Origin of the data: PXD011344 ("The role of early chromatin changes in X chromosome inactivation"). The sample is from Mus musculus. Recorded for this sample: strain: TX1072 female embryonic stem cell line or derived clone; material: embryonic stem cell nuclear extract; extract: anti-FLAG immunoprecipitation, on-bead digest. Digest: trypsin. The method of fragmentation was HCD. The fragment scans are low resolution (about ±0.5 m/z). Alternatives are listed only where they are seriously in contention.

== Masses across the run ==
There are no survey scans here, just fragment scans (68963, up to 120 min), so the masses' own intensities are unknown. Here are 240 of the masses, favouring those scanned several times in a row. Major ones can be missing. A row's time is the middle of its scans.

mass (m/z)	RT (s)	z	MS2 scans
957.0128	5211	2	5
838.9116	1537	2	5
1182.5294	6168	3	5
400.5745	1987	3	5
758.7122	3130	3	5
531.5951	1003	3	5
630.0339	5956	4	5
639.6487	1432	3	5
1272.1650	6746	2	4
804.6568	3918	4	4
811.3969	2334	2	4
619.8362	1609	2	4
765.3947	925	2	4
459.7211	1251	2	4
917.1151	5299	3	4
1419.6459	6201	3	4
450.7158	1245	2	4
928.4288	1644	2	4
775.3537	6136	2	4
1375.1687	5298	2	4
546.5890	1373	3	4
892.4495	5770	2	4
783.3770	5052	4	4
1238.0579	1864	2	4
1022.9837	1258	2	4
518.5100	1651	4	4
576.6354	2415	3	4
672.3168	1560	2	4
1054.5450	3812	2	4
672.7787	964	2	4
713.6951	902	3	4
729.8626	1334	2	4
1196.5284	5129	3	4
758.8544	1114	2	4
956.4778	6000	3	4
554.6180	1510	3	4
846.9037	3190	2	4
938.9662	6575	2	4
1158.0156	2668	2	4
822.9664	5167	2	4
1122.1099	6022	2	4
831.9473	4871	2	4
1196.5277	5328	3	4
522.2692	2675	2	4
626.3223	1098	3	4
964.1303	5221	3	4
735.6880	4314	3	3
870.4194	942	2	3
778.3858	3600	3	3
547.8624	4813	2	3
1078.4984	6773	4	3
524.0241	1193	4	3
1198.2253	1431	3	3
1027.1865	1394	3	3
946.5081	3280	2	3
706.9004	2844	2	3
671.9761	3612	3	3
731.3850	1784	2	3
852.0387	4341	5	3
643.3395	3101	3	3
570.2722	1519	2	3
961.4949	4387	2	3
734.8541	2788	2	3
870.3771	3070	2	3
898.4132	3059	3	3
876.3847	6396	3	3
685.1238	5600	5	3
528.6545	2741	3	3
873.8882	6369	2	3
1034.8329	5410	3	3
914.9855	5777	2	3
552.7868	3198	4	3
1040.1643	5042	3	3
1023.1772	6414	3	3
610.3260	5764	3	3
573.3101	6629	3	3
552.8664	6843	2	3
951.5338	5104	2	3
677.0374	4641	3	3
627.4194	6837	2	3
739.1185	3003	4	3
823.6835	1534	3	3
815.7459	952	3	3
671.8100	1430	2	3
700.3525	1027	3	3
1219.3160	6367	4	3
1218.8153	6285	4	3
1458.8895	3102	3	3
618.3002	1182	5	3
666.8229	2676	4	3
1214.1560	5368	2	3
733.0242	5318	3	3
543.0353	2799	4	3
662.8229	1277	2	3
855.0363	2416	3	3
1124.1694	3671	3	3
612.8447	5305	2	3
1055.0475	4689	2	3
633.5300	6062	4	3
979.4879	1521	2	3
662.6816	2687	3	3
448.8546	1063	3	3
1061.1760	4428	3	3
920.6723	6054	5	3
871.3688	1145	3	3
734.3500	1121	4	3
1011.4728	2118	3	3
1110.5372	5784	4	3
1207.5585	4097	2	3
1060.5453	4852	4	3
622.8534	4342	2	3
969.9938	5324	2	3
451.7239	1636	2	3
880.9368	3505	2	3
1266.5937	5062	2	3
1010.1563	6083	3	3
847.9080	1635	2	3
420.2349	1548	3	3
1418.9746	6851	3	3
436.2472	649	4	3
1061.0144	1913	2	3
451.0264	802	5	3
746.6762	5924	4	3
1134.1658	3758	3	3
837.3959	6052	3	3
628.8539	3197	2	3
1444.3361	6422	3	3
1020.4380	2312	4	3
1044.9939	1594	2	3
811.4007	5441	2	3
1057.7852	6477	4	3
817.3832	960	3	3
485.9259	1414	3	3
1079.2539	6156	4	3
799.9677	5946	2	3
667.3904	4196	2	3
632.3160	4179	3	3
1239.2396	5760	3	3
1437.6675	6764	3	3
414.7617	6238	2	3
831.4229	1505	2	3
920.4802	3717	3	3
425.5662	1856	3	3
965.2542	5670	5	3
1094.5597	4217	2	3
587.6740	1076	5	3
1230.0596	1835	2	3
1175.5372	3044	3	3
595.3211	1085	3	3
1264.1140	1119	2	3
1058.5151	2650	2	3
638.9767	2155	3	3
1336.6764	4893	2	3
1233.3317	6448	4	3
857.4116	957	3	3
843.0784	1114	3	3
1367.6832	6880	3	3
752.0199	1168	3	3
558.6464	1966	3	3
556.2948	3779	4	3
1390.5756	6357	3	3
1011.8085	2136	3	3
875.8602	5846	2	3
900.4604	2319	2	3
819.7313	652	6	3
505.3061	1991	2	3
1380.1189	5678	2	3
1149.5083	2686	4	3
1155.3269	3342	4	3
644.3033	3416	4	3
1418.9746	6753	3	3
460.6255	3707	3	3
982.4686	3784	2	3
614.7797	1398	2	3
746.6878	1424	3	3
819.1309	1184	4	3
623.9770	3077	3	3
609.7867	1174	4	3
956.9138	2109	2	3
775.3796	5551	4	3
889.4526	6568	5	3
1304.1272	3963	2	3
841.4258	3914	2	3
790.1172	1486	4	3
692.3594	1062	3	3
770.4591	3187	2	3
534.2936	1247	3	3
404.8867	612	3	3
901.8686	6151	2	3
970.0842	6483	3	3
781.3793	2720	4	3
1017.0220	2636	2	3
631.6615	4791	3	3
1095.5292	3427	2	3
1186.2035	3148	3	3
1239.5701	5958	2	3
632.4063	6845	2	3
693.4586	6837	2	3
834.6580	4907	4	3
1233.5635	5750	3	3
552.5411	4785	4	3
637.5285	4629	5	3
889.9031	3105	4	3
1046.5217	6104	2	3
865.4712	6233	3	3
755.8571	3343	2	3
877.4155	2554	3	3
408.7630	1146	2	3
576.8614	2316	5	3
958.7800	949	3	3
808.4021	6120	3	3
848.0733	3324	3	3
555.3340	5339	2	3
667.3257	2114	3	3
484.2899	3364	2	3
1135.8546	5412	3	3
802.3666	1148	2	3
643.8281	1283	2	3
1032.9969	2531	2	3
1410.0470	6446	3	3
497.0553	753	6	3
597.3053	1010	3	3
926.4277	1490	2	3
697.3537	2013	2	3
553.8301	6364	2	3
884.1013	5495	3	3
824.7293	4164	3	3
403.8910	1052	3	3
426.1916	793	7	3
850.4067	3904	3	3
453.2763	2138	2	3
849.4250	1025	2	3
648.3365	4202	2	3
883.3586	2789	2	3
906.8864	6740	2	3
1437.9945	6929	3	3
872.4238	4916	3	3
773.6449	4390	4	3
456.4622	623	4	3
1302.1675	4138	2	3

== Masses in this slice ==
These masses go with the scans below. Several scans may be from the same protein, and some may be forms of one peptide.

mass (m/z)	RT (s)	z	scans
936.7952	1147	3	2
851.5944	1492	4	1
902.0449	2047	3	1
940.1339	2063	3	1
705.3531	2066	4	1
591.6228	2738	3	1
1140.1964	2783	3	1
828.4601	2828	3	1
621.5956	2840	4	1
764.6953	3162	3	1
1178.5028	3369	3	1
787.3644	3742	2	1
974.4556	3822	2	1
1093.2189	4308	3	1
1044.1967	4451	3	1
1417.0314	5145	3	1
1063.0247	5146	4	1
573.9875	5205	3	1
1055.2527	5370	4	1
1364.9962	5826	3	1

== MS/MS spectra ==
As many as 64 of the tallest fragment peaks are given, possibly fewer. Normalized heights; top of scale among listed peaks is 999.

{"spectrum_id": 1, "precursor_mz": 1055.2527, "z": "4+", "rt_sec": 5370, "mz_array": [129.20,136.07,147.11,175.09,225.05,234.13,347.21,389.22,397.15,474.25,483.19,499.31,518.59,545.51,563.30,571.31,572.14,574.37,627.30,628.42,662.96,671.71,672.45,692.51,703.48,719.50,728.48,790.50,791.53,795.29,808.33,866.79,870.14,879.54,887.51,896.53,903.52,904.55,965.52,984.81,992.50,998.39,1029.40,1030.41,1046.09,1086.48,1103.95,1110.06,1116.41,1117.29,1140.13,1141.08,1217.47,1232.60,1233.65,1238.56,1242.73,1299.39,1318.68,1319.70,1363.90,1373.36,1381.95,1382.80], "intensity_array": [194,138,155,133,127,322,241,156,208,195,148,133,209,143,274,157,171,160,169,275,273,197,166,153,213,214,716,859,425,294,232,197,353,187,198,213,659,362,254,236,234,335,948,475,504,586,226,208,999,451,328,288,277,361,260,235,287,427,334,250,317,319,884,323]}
Proposed sequence: SHGDPETATSASSNLPDSNVMKEQIQMESELISENILSK isolated at M+1 (favoured, 80%) or SHGDPETATSASSNLPDSN[Deamidated]VMKEQIQMESELISENILSK (outside chance, 5%) or anything else (outside chance, 15%)
The 1 Da shift has two readings: isotope or deamidation.
Ions assigned under the best match: 147.11 [y1+], 225.05 [b2+], 234.13 [y2+], 347.21 [y3+], 397.15 [b4+], 571.31 [b12++], 574.37 [y5+], 671.71 [b14++], 703.48 [y6+], 728.48 [b15++], 790.50 [y7+], 791.53 [y7+ isotope], 795.29 [b8+], 903.52 [y8+], 904.55 [y8+ isotope], 984.81 [b20++], 1232.60 [y11+], 1233.65 [y11+ isotope], 1242.73 [b24++], 1299.39 [b25++], 1381.95 [y24++]

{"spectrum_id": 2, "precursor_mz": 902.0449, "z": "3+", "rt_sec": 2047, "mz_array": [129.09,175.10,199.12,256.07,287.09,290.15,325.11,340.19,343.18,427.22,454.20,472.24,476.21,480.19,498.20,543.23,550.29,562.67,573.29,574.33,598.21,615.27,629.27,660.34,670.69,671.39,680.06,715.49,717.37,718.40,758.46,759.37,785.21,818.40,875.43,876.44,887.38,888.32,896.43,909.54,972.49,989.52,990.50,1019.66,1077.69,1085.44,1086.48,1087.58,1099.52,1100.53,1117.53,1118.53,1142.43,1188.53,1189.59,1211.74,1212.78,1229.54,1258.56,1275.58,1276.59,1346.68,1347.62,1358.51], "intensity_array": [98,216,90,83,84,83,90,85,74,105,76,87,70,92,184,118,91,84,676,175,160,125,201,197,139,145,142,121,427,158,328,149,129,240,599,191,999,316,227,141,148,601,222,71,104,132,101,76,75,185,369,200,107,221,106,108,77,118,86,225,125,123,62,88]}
Proposed sequence: DSHSAMEEPTGSEASAQNGTGSPWDR (secure, 99%)
Ions assigned: 175.10 [y1+], 290.15 [y2+], 340.19 [b3+], 427.22 [b4+], 476.21 [y3+], 480.19 [b5-H2O+], 498.20 [b5+], 543.23 [b10++], 573.29 [y4+], 574.33 [y4+ isotope], 615.27 [b12++], 629.27 [b6+], 660.34 [y5+], 680.06 [b13++], 715.49 [b14++], 717.37 [y6+], 718.40 [y6+ isotope], 758.46 [b7+ or b15++], 818.40 [y7+], 875.43 [y8+], 876.44 [y8+ isotope], 887.38 [b8+], 888.32 [b8+ isotope], 896.43 [p-H2O+++], 909.54 [y18++], 972.49 [y9-NH3+], 989.52 [y9+], 990.50 [y9+ isotope], 1085.44 [b10+], 1086.48 [b10+ isotope], 1099.52 [y10-H2O+], 1100.53 [y10-NH3+], 1117.53 [y10+], 1118.53 [y10+ isotope], 1142.43 [b11+], 1188.53 [y11+], 1189.59 [y11+ isotope], 1229.54 [b12+], 1258.56 [y12-NH3+], 1275.58 [y12+], 1276.59 [y12+ isotope], 1346.68 [y13+], 1347.62 [y13+ isotope], 1358.51 [b13+]

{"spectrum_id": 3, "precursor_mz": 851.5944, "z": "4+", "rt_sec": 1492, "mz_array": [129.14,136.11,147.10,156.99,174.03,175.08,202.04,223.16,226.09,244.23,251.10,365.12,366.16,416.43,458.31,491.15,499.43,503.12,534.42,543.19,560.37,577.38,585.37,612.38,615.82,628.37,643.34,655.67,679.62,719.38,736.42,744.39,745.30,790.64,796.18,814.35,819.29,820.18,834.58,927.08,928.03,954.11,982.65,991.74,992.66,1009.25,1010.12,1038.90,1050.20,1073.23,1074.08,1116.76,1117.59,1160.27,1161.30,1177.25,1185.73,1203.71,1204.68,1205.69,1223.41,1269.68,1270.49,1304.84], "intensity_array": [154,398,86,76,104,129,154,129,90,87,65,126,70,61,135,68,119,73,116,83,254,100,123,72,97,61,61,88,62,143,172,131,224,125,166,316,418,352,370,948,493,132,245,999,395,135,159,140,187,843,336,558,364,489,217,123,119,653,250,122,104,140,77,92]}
Proposed sequence: NSYNDSDAMSSSYESYDEEEEEEKGRQPK (secure, 99%)
Ions assigned: 129.14 [y1-H2O+], 136.11 [imm(Y)], 147.10 [y1+], 174.03 [a2+], 202.04 [b2+], 226.09 [y2-H2O+], 244.23 [y2+], 365.12 [b3+], 585.37 [y5+], 612.38 [y15-H2O+++], 744.39 [y12++], 796.18 [b7+], 927.08 [y15++], 982.65 [y16-H2O++], 991.74 [y16++], 1073.23 [y17++], 1116.76 [y18++], 1160.27 [y19++], 1203.71 [y20++], 1304.84 [y22++]

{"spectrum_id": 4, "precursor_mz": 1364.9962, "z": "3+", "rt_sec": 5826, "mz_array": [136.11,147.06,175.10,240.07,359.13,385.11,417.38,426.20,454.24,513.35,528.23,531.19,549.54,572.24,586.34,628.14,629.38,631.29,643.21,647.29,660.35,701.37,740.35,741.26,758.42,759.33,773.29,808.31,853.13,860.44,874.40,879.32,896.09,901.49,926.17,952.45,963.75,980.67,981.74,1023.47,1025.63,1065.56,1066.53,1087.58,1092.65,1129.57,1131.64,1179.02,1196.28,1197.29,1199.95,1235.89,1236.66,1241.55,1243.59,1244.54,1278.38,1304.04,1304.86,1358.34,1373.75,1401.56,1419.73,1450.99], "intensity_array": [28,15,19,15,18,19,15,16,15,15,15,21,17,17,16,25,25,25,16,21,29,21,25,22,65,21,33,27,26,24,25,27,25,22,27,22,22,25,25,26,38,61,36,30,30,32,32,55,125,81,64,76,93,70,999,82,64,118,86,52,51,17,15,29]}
Proposed sequence: LGDGEASQPPLPESPPQSQLN[Deamidated]GGDALYVTADLTLENNQR (favoured, 70%) or LGDGEASQPPLPESPPQSQLNGGDALYVTADLTLENNQR isolated at M+1 (outside chance, 5%) or LGDGEASQPPLPESPPQ[Deamidated]SQLNGGDALYVTADLTLENNQR (outside chance, 5%) or anything else (outside chance, 20%)
The 1 Da shift has two readings: isotope or deamidation.
Ions assigned under the best match: 136.11 [imm(Y)], 531.19 [y4+], 660.35 [y5+], 740.35 [b8-H2O+], 758.42 [b8+], 759.33 [b8+ isotope], 773.29 [y6+], 874.40 [y7+], 952.45 [b10+], 1065.56 [b11+], 1066.53 [b11+ isotope], 1129.57 [b23++], 1358.34 [y25++], 1373.75 [y12+]

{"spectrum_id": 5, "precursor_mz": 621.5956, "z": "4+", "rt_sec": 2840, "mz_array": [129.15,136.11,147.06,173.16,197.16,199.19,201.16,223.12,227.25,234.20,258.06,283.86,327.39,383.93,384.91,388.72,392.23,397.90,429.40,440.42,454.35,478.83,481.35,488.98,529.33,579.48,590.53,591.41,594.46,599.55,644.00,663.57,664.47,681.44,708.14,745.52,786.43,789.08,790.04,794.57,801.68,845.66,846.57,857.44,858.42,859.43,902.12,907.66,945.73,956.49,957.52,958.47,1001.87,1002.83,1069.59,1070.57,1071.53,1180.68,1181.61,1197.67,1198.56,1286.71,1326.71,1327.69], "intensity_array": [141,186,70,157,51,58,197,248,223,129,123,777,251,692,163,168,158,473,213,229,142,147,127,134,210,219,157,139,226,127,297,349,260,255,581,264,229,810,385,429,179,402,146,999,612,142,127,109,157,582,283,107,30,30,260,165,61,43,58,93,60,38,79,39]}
Proposed sequence: RKPVLSLLSYEQLVAQEHGTSK (secure, 99%)
Ions assigned: 129.15 [a1+ or y1-H2O+], 136.11 [imm(Y)], 147.06 [y1+], 234.20 [y2+], 392.23 [y4+], 397.90 [b7++], 429.40 [y8++], 454.35 [b8++], 478.83 [y9++], 481.35 [b4+], 529.33 [y5+], 579.48 [b10++], 590.53 [y11-H2O++], 594.46 [b5+], 599.55 [y11++], 644.00 [b11++], 663.57 [y12++ or b6-H2O+], 681.44 [b6+], 708.14 [b12++], 745.52 [y13++], 786.43 [y7+], 789.08 [y14++], 794.57 [b7+], 845.66 [y15++], 857.44 [y8+], 858.42 [y8+ isotope], 902.12 [y16++], 907.66 [b8+], 945.73 [y17++], 956.49 [y9+], 957.52 [y9+ isotope], 1001.87 [y18++], 1069.59 [y10+], 1070.57 [y10+ isotope], 1180.68 [y11-NH3+], 1197.67 [y11+], 1198.56 [y11+ isotope], 1286.71 [b11+], 1326.71 [y12+], 1327.69 [y12+ isotope]

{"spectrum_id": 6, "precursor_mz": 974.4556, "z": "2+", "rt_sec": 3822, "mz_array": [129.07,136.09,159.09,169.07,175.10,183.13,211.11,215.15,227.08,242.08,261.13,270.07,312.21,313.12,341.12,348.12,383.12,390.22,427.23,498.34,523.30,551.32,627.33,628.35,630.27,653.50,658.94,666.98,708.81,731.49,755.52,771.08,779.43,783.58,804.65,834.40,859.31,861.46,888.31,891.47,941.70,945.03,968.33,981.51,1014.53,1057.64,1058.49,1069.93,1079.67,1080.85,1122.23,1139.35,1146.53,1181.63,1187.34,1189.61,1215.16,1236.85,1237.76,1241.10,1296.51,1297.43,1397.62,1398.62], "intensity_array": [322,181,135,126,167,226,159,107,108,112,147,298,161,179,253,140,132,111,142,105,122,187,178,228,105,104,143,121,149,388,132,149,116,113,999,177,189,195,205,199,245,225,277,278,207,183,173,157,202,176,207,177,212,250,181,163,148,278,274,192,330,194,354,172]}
Proposed sequence: GDPAPITDAEFCPSSEIAK (secure, 99%)
Ions assigned: 129.07 [y1-H2O+], 242.08 [a3+], 270.07 [b3+], 313.12 [a4+ or y3-H2O+], 341.12 [b4+], 523.30 [a6+], 551.32 [b6+], 731.49 [y7+], 804.65 [y15++], 834.40 [y8+], 981.51 [y9+], 1181.63 [y11+], 1296.51 [y12+], 1297.43 [y12+ isotope], 1397.62 [y13+], 1398.62 [y13+ isotope]

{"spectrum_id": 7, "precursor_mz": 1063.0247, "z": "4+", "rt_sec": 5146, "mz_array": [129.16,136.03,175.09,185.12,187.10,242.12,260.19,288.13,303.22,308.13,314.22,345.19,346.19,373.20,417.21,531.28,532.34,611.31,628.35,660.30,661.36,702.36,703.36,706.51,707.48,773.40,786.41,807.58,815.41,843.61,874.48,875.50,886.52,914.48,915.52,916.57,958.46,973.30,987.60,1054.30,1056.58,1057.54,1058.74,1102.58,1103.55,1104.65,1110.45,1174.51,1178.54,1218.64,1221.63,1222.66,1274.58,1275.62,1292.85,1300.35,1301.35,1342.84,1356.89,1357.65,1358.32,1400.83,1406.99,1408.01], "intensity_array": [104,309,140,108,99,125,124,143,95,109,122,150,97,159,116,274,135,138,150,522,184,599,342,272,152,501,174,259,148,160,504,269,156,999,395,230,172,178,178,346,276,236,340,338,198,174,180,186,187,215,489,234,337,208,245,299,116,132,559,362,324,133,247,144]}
Proposed sequence: RLGDGEASQPPLPESPPQSQLNGGDALYVTADLTLENNQR isolated at M+1 (favoured, 65%) or RLGDGEASQPPLPESPPQSQLN[Deamidated]GGDALYVTADLTLENNQR (outside chance, 30%)
The 1 Da shift has two readings: isotope or deamidation.
Ions assigned under the best match: 129.16 [a1+], 136.03 [imm(Y)], 175.09 [y1+], 242.12 [a2+], 303.22 [y2+], 417.21 [y3+], 531.28 [y4+], 611.31 [b6-NH3+ or b12++], 628.35 [b6+], 660.30 [y5+], 661.36 [y5+ isotope], 773.40 [y6+], 786.41 [b8+], 874.48 [y7+], 875.50 [y7+ isotope], 914.48 [b9+], 915.52 [b9+ isotope], 987.60 [y8+], 1102.58 [y9+], 1103.55 [y9+ isotope], 1178.54 [b23++], 1221.63 [b12+], 1222.66 [b12+ isotope], 1274.58 [y11+], 1275.62 [y11+ isotope], 1300.35 [b26++ or y24-H2O++], 1356.89 [b27++]

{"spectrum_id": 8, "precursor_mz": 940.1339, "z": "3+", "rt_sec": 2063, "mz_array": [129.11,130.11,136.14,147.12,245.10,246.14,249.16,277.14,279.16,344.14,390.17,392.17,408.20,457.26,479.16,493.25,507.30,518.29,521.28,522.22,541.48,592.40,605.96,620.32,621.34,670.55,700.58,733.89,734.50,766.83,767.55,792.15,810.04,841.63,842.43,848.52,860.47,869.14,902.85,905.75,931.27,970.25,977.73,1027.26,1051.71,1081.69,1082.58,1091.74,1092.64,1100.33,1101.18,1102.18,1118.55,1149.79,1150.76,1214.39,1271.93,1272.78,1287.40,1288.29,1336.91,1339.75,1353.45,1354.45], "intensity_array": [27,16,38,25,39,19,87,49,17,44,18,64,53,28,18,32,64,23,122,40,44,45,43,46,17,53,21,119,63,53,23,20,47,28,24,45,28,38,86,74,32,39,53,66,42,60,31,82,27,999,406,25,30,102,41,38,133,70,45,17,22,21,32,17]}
Proposed sequence: IYDEVPYEKVQDEEPQRPTGAQVK (secure, 99%)
Ions assigned: 129.11 [y1-H2O+], 136.14 [imm(Y)], 147.12 [y1+], 249.16 [a2+], 277.14 [b2+], 392.17 [b3+], 521.28 [b4+], 522.22 [b4+ isotope], 541.48 [y10++], 605.96 [y11++], 620.32 [b5+], 621.34 [b5+ isotope], 670.55 [y12++], 733.89 [y19+++], 841.63 [y15++], 860.47 [b14-H2O++], 902.85 [y23+++], 970.25 [y17++], 1081.69 [y10+], 1082.58 [y10+ isotope], 1091.74 [y19-NH3++], 1100.33 [y19++], 1149.79 [y20++], 1271.93 [y22++], 1336.91 [b23++], 1339.75 [y12+]

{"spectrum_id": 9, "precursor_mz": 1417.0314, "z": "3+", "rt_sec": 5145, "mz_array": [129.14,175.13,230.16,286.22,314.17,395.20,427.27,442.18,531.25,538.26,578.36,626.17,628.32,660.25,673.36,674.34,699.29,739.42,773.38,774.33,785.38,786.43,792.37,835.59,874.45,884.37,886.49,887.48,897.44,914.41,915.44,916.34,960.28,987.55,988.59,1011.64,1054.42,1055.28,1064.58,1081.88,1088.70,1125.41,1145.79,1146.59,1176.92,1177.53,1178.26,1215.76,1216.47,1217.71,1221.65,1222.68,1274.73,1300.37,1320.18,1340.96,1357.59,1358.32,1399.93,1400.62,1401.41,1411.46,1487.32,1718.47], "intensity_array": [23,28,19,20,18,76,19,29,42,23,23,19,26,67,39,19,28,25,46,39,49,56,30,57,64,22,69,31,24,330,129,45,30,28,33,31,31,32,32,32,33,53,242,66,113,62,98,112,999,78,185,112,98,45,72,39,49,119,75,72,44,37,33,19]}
Proposed sequence: RLGDGEASQPPLPESPPQSQLNGGDALYVTADLTLENNQR isolated at M+1 (favoured, 80%) or RLGDGEASQPPLPESPPQSQLN[Deamidated]GGDALYVTADLTLENNQR (outside chance, 5%) or anything else (outside chance, 15%)
Ions assigned under the best match: 129.14 [a1+], 175.13 [y1+], 442.18 [b4+], 531.25 [y4+], 628.32 [b6+], 660.25 [y5+], 699.29 [b7+], 773.38 [y6+], 786.43 [b8+], 874.45 [y7+], 886.49 [a9+], 897.44 [b9-NH3+], 914.41 [b9+], 915.44 [b9+ isotope], 987.55 [y8+], 1011.64 [b10+], 1221.65 [b12+], 1222.68 [b12+ isotope], 1274.73 [y11+], 1357.59 [y25++]

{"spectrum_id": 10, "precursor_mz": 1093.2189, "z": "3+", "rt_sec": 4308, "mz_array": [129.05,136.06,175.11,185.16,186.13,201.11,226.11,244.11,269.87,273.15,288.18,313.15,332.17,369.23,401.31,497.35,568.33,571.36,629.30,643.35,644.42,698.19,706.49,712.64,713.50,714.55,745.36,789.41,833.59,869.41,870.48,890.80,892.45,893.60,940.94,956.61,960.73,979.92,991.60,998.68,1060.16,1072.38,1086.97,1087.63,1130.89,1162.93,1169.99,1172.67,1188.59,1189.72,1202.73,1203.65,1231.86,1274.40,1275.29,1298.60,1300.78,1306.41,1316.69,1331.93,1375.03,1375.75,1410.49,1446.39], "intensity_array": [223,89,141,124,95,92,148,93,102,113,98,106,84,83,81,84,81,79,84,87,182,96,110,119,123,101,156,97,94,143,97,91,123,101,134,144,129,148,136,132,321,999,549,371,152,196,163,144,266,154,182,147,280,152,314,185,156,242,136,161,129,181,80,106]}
Proposed sequence: GQSIAASLSHSAGNISALADKGDTMFTPVVSSR isolated at M+2 (favoured, 75%) or GQSIAASLSHSAGN[Deamidated]ISALADKGDTMFTPVVSSR isolated at M+1 (outside chance, 15%)
The 1 Da shift has two readings: isotope or deamidation.
Ions assigned under the best match: 175.11 [y1+], 244.11 [y2-H2O+], 273.15 [b3+], 332.17 [y3-NH3+], 369.23 [b4-NH3+], 644.42 [y6+], 745.36 [y7+], 833.59 [b18++], 869.41 [b19++], 892.45 [y8+], 1086.97 [p-H2O+++], 1162.93 [y23++], 1316.69 [b27++], 1375.03 [y27++], 1410.49 [y28++]

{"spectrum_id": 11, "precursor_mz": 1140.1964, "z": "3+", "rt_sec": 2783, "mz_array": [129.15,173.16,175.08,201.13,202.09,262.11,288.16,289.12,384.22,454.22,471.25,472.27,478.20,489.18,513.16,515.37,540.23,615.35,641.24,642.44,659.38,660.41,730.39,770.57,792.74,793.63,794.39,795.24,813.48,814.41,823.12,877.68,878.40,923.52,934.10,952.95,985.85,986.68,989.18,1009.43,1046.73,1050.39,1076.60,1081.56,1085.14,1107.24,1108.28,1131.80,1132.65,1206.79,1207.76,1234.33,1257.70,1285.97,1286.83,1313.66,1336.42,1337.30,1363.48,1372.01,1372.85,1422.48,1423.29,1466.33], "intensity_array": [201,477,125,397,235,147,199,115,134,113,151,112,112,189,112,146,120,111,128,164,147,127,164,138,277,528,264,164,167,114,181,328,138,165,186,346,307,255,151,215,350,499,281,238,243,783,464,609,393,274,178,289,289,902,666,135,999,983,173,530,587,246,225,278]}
Proposed sequence: SLSNSSTATGTTVIECIKSPESSESQTSQSESR (secure, 99%)
Ions assigned: 173.16 [a2+], 175.08 [y1+], 201.13 [b2+], 262.11 [y2+], 288.16 [b3+], 384.22 [b4-H2O+], 471.25 [b5-H2O+], 478.20 [y4+], 489.18 [b5+], 659.38 [b7-H2O+], 730.39 [b8-H2O+], 813.48 [y15++], 877.68 [y16++], 878.40 [a10+], 934.10 [y17++], 985.85 [y18++], 1009.43 [y9+], 1050.39 [y19++], 1206.79 [y22++], 1285.97 [y24++], 1336.42 [y25++], 1363.48 [b27++ or y26-NH3++], 1372.01 [y26++], 1422.48 [y27++]

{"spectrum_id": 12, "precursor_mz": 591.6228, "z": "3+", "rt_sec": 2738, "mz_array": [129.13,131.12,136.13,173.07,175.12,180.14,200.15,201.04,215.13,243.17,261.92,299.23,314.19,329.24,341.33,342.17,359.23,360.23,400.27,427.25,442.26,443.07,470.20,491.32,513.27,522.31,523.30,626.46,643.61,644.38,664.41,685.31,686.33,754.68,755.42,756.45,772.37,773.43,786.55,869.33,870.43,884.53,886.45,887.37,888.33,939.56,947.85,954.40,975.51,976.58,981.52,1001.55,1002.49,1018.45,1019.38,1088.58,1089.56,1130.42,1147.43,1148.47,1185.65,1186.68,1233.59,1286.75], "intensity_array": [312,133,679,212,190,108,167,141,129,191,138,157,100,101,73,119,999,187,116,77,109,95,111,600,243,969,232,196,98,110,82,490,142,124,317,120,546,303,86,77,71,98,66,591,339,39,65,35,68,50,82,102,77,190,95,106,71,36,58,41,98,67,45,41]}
Proposed sequence: AKEAILEMDSYYPSR (secure, 99%)
Ions assigned: 136.13 [imm(Y)], 175.12 [y1+], 180.14 [y3++], 200.15 [b2+], 261.92 [y4++], 314.19 [b6++], 329.24 [b3+], 341.33 [y3-H2O+], 342.17 [y3-NH3+], 359.23 [y3+], 360.23 [y3+ isotope], 400.27 [b4+], 513.27 [b5+], 522.31 [y4+], 523.30 [y4+ isotope], 626.46 [b11++ or b6+], 685.31 [y5+], 686.33 [y5+ isotope], 755.42 [b7+], 772.37 [y6+], 773.43 [y6+ isotope], 869.33 [y7-H2O+], 886.45 [b8+], 887.37 [y7+], 888.33 [y7+ isotope], 1001.55 [b9+], 1002.49 [b9+ isotope], 1018.45 [y8+], 1019.38 [y8+ isotope], 1088.58 [b10+], 1089.56 [b10+ isotope], 1130.42 [y9-NH3+], 1147.43 [y9+], 1148.47 [y9+ isotope], 1233.59 [b11-H2O+]

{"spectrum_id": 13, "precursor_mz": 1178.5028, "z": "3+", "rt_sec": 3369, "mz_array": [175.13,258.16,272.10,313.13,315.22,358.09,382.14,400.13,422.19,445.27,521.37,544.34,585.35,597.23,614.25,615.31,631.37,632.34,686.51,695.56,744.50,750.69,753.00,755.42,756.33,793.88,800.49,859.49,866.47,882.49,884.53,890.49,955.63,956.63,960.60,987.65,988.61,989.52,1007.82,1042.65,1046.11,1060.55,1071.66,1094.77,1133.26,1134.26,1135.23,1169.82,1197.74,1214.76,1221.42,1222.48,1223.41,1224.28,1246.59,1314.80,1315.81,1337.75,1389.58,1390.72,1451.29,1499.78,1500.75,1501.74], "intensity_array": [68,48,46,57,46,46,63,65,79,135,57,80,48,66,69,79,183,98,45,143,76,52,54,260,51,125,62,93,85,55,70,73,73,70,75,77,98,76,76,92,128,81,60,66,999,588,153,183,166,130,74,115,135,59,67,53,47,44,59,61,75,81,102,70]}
Proposed sequence: QGSGSSQPMEVQEGYGFGSDDPYSSAEPHVSGMK isolated at M+1 (probable, 90%)
Ions assigned: 313.13 [b4-NH3+], 400.13 [b5-NH3+], 422.19 [y4+], 521.37 [y5+], 614.25 [b7-H2O+], 615.31 [b7-NH3+], 695.56 [y13++], 753.00 [y14++], 755.42 [y7+], 756.33 [y7+ isotope], 866.47 [y8-H2O+], 882.49 [y17++], 884.53 [y8+], 955.63 [y9+], 1042.65 [y10+], 1060.55 [a11+], 1094.77 [y21++], 1223.41 [y23++], 1451.29 [y27++]

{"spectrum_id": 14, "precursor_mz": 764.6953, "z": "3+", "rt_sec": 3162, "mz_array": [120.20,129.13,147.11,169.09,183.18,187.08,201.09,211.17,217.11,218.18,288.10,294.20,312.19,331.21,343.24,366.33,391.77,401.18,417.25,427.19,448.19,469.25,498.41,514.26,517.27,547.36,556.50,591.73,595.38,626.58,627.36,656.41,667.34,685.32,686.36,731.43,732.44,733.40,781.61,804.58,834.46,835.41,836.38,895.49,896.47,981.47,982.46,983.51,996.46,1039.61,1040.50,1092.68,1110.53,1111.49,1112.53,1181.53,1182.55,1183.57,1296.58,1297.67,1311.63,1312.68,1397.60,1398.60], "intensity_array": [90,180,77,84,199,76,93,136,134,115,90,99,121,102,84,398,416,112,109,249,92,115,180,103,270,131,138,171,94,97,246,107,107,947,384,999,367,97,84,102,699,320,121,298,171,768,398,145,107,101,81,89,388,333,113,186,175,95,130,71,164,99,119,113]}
Against scan 6, the neutral mass is about 344.17 Da heavier. The peaks in common include scan 6's y7+, y8+, y9+, y11+, y12+, y13+ and y15++. Moved by the same mass: that scan's b4+ to 685.32 (b7+ here), b6+ to 895.49 (b9+ here).
Proposed sequence: TDKGDPAPITDAEFCPSSEIAK (secure, 99%)
Ions assigned: 120.20 [imm(F)], 129.13 [y1-H2O+], 147.11 [y1+], 217.11 [b2+], 218.18 [y2+], 331.21 [y3+], 343.24 [b7++], 366.33 [y7++], 391.77 [b8++], 448.19 [b9++], 517.27 [b5+], 547.36 [y5+], 556.50 [b11++], 591.73 [b12++ or y11++], 656.41 [b13++], 667.34 [b7-H2O+], 685.32 [b7+], 686.36 [b7+ isotope], 731.43 [y7+], 732.44 [y7+ isotope], 781.61 [b15++], 804.58 [y15++], 834.46 [y8+], 835.41 [y8+ isotope], 895.49 [b9+], 896.47 [b9+ isotope], 981.47 [y9+], 982.46 [y9+ isotope], 996.46 [b10+], 1110.53 [y10+], 1181.53 [y11+], 1296.58 [y12+], 1297.67 [y12+ isotope], 1311.63 [b13+], 1312.68 [b13+ isotope], 1397.60 [y13+], 1398.60 [y13+ isotope]

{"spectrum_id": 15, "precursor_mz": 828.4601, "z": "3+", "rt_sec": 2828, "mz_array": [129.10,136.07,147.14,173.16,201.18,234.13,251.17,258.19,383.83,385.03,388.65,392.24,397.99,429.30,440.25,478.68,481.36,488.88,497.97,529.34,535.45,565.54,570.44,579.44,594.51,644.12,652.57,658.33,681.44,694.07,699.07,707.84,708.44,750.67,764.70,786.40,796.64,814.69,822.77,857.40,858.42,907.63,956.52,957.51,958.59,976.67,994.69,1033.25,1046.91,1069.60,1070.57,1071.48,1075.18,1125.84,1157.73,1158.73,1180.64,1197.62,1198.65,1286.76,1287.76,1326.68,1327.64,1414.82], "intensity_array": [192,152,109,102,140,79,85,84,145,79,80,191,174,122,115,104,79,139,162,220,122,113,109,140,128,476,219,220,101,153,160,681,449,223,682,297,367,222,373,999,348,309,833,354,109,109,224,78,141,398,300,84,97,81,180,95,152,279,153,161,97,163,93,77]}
Same neutral mass as scan 5, in a different charge state and at about the same time. Recurring here: that scan's y7+, y8+, y8++, y9+, y9++, y10+, y11+ and y12+.
Proposed sequence: RKPVLSLLSYEQLVAQEHGTSK (secure, 99%)
Ions assigned: 129.10 [a1+ or y1-H2O+], 136.07 [imm(Y)], 147.14 [y1+], 234.13 [y2+], 392.24 [y4+], 397.99 [b7++], 429.30 [y8++], 478.68 [y9++], 481.36 [b4+], 497.97 [b9++], 529.34 [y5+], 535.45 [y10++], 579.44 [b10++], 594.51 [b5+], 644.12 [b11++], 652.57 [b17+++], 658.33 [y6+], 681.44 [b6+], 699.07 [b12-H2O++], 707.84 [b12++], 764.70 [b13++], 786.40 [y7+], 822.77 [p-H2O+++], 857.40 [y8+], 858.42 [y8+ isotope], 907.63 [b8+], 956.52 [y9+], 957.51 [y9+ isotope], 976.67 [b9-H2O+], 994.69 [b9+], 1046.91 [b18++], 1069.60 [y10+], 1070.57 [y10+ isotope], 1075.18 [b19++], 1125.84 [b20++], 1157.73 [b10+], 1158.73 [b10+ isotope], 1180.64 [y11-NH3+], 1197.62 [y11+], 1198.65 [y11+ isotope], 1286.76 [b11+], 1287.76 [b11+ isotope], 1326.68 [y12+], 1327.64 [y12+ isotope], 1414.82 [b12+]

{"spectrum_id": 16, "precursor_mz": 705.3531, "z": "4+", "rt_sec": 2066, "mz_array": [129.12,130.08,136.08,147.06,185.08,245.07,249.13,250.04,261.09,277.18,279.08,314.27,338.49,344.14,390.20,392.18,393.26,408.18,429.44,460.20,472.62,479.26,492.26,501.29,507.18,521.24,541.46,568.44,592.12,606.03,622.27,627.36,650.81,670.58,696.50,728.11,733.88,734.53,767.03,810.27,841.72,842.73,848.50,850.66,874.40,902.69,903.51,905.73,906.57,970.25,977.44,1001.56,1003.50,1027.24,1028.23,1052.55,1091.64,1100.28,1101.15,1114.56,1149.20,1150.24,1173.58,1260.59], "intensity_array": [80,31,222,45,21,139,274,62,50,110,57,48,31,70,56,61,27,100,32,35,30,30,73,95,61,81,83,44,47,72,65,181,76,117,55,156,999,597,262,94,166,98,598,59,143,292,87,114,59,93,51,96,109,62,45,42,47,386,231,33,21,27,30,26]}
The same neutral mass as scan 8, at another charge and at about the same time. The peaks in common include that scan's y10++, y11++, y12++, y15++, y17++, y19++, y19+++ and y23+++.
Proposed sequence: IYDEVPYEKVQDEEPQRPTGAQVK (secure, 99%)
Ions assigned: 129.12 [y1-H2O+], 136.08 [imm(Y)], 147.06 [y1+], 249.13 [a2+], 277.18 [b2+], 392.18 [b3+], 521.24 [b4+], 541.46 [y10++], 606.03 [y11++], 670.58 [y12++], 728.11 [y13++], 733.88 [y19+++], 767.03 [y20+++], 841.72 [y15++], 848.50 [y22+++], 902.69 [y23+++], 905.73 [y16++], 970.25 [y17++], 1100.28 [y19++]

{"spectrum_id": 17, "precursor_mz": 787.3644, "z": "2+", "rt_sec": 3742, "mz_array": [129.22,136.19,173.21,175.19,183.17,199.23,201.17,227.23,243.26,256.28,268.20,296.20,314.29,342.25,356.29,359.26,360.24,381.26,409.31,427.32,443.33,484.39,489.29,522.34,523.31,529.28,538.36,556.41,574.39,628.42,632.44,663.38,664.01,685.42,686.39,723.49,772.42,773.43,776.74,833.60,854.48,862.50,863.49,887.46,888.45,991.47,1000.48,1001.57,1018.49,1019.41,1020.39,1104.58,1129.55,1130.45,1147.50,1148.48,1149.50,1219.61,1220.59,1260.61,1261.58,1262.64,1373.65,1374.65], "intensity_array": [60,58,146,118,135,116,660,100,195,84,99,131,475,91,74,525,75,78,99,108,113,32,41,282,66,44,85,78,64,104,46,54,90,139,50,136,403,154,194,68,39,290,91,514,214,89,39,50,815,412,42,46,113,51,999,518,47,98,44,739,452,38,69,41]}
Compared with scan 12, this peptide measures about 199.13 Da lighter. The peaks in common include scan 12's y1+, y3+, y4+, y5+, y6+, y7+, y8+ and y9+. Moved by the same mass: that scan's b4+ to 201.17 (b2+ here), b5+ to 314.29 (b3+ here), b7+ to 556.41 (b5+ here).
Proposed sequence: EAILEMDSYYPSR (secure, 99%)
Ions assigned: 136.19 [imm(Y)], 173.21 [a2+], 175.19 [y1+], 183.17 [b2-H2O+], 201.17 [b2+], 296.20 [b3-H2O+], 314.29 [b3+], 342.25 [y3-NH3+], 359.26 [y3+], 360.24 [y3+ isotope], 409.31 [b4-H2O+], 427.32 [b4+], 522.34 [y4+], 523.31 [y4+ isotope], 538.36 [b5-H2O+], 556.41 [b5+], 574.39 [y9++], 685.42 [y5+], 686.39 [y5+ isotope], 772.42 [y6+], 773.43 [y6+ isotope], 887.46 [y7+], 888.45 [y7+ isotope], 1000.48 [y8-H2O+], 1001.57 [y8-NH3+], 1018.49 [y8+], 1019.41 [y8+ isotope], 1129.55 [y9-H2O+], 1147.50 [y9+], 1148.48 [y9+ isotope], 1260.61 [y10+], 1261.58 [y10+ isotope], 1373.65 [y11+], 1374.65 [y11+ isotope]

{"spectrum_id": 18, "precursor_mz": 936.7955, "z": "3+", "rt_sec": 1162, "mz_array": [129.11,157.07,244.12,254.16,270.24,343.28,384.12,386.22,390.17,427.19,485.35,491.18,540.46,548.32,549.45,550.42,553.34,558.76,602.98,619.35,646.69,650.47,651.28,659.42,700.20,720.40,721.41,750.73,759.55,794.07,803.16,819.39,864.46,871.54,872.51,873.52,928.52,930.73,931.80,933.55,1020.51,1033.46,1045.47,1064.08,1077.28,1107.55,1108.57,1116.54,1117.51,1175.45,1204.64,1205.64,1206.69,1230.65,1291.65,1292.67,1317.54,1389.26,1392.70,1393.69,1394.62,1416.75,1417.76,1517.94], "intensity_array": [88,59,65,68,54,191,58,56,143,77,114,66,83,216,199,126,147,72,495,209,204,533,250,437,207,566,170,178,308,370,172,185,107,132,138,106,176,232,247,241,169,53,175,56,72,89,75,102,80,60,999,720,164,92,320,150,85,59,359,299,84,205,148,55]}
Proposed sequence: SRVPLGSSSSSANSVTSPSSNVTAGTSQR (secure, 99%)
Ions assigned: 157.07 [y1-H2O+], 244.12 [b2+], 343.28 [b3+], 390.17 [y3+], 491.18 [y4+], 548.32 [y5+], 553.34 [b5+], 558.76 [b12++], 602.98 [y12++], 619.35 [y6+], 650.47 [b14-H2O++], 659.42 [b14++], 720.40 [y7+], 721.41 [y7+ isotope], 759.55 [b16++], 794.07 [b17-H2O++], 803.16 [b17++], 819.39 [y8+], 871.54 [b9+], 933.55 [y9+], 1020.51 [y10+], 1045.47 [b11+], 1107.55 [y11+], 1108.57 [y11+ isotope], 1116.54 [b12+], 1117.51 [b12+ isotope], 1204.64 [y12+], 1205.64 [y12+ isotope], 1230.65 [b13+], 1291.65 [y13+], 1292.67 [y13+ isotope], 1317.54 [b28++ or b14+], 1392.70 [y14+], 1393.69 [y14+ isotope], 1416.75 [b15+], 1417.76 [b15+ isotope], 1517.94 [b16+]

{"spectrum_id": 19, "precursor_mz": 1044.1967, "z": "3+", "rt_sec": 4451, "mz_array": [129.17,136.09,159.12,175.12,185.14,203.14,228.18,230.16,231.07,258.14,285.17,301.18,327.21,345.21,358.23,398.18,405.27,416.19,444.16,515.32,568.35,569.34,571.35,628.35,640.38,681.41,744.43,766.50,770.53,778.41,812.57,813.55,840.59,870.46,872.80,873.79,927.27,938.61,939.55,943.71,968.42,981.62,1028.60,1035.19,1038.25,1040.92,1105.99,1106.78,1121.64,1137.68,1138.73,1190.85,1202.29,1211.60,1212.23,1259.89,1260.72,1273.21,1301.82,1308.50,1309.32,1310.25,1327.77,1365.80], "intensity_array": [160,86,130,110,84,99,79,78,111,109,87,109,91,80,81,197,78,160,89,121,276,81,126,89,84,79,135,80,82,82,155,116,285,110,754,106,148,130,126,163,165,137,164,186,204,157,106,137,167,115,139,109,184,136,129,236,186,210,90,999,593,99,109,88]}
Proposed sequence: SAAADVPPPLPNKPPPEDYYEEALPLGPGK isolated at M+1 (uncertain, 60%) or SAAADVPPPLPN[Deamidated]KPPPEDYYEEALPLGPGK (outside chance, 20%) or anything else (outside chance, 20%)
The 1 Da shift has two readings: isotope or deamidation.
Ions assigned under the best match: 129.17 [y1-H2O+], 136.09 [imm(Y)], 159.12 [b2+], 230.16 [b3+], 301.18 [y3+ or b4+], 358.23 [y4+], 398.18 [b5-H2O+], 416.19 [b5+], 515.32 [b6+], 568.35 [y6+], 569.34 [y6+ isotope], 681.41 [y7+], 766.50 [b16-H2O++], 778.41 [a9+], 872.80 [y24+++], 1038.25 [p-H2O+++], 1105.99 [y20++], 1202.29 [y22-H2O++], 1211.60 [y22++], 1259.89 [y23++], 1308.50 [y24++], 1327.77 [a14+]

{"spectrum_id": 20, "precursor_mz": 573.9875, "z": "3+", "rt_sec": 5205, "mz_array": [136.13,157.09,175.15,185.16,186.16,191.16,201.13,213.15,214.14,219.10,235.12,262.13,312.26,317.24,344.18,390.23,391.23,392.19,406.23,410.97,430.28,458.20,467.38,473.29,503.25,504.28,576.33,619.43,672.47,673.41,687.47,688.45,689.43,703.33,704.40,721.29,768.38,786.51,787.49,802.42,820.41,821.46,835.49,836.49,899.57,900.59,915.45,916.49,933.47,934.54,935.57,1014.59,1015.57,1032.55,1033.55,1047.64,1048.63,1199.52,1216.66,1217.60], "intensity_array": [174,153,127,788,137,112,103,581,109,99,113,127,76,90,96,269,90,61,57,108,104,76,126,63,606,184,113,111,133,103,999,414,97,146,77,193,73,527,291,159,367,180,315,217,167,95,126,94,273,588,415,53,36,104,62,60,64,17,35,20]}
Proposed sequence: FSQGATEVLVLALQSR isolated at M+1 (secure, 99%)
Ions assigned: 157.09 [y1-H2O+], 175.15 [y1+], 235.12 [b2+], 262.13 [y2+], 344.18 [y6++], 390.23 [y3+], 391.23 [y3+ isotope], 410.97 [b8++], 458.20 [b9-H2O++], 467.38 [b9++], 473.29 [b5-H2O+], 503.25 [y4+], 504.28 [y4+ isotope], 687.47 [y6+], 688.45 [y6+ isotope], 703.33 [b7-H2O+], 704.40 [b7-H2O+ isotope], 721.29 [b7+], 768.38 [y7-H2O+], 786.51 [y7+], 787.49 [y7+ isotope], 802.42 [b8-H2O+], 820.41 [b8+], 821.46 [b8+ isotope], 899.57 [y8+], 900.59 [y8+ isotope], 915.45 [b9-H2O+], 916.49 [b9-H2O+ isotope], 933.47 [b9+], 1014.59 [b10-H2O+], 1015.57 [b10-H2O+ isotope], 1032.55 [b10+], 1033.55 [b10+ isotope], 1216.66 [b12+], 1217.60 [b12+ isotope]

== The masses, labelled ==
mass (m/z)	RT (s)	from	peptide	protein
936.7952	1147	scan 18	SRVPLGSSSSSANSVTSPSSNVTAGTSQR	Nhs
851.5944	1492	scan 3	NSYNDSDAMSSSYESYDEEEEEEKGRQPK	Afap1l1
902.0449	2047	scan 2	DSHSAMEEPTGSEASAQNGTGSPWDR	Plekhg3
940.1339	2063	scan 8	IYDEVPYEKVQDEEPQRPTGAQVK	Afap1l1
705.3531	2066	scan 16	IYDEVPYEKVQDEEPQRPTGAQVK	Afap1l1
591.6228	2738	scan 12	AKEAILEMDSYYPSR	Plekhg3
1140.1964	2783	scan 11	SLSNSSTATGTTVIECIKSPESSESQTSQSESR	Nhs
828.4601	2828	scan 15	RKPVLSLLSYEQLVAQEHGTSK	Plekhg3
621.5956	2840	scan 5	RKPVLSLLSYEQLVAQEHGTSK	Plekhg3
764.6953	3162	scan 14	TDKGDPAPITDAEFCPSSEIAK	Plekhg3
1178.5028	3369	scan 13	QGSGSSQPMEVQEGYGFGSDDPYSSAEPHVSGMK isolated at M+1	Trim28
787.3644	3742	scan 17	EAILEMDSYYPSR	Plekhg3
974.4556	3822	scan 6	GDPAPITDAEFCPSSEIAK	Plekhg3
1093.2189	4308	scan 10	GQSIAASLSHSAGNISALADKGDTMFTPVVSSR isolated at M+2 (uncertain)	Nhs
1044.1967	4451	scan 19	SAAADVPPPLPNKPPPEDYYEEALPLGPGK isolated at M+1 (uncertain)	Afap1l1, if the peptide is right
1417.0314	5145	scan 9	RLGDGEASQPPLPESPPQSQLNGGDALYVTADLTLENNQR isolated at M+1 (modification uncertain)	Plekhg3
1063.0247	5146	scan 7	RLGDGEASQPPLPESPPQSQLNGGDALYVTADLTLENNQR isolated at M+1 (uncertain)	Plekhg3
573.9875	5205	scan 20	FSQGATEVLVLALQSR isolated at M+1	Afap1l1
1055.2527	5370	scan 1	SHGDPETATSASSNLPDSNVMKEQIQMESELISENILSK isolated at M+1 (uncertain)	Nhs
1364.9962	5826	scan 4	LGDGEASQPPLPESPPQSQLN[Deamidated]GGDALYVTADLTLENNQR (uncertain)	Plekhg3

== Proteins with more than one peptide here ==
- Scans 1, 10, 11 and 18: 4 peptides of Nhs protein (Nhs, B7ZWM3). These scans cover residues 466-498, 959-991, 1224-1262 and 1466-1494 of its 1647 residues.
- Scans 2, 4, 5, 6, 7, 9, 12, 14, 15 and 17: 8 peptides of Pleckstrin homology domain-containing family G member 3 (Plekhg3, Q4VAC9). These scans cover residues 31-56, 405-419, 915-936, 1100-1121 and 1226-1265 of its 1341 residues.
- Scans 3, 8, 16 and 20: 3 peptides of Actin filament-associated protein 1-like 1 (Afap1l1, Q8BZI0). These scans cover residues 177-205, 286-301 and 556-579 of its 768 residues. Scan 19 may belong here too.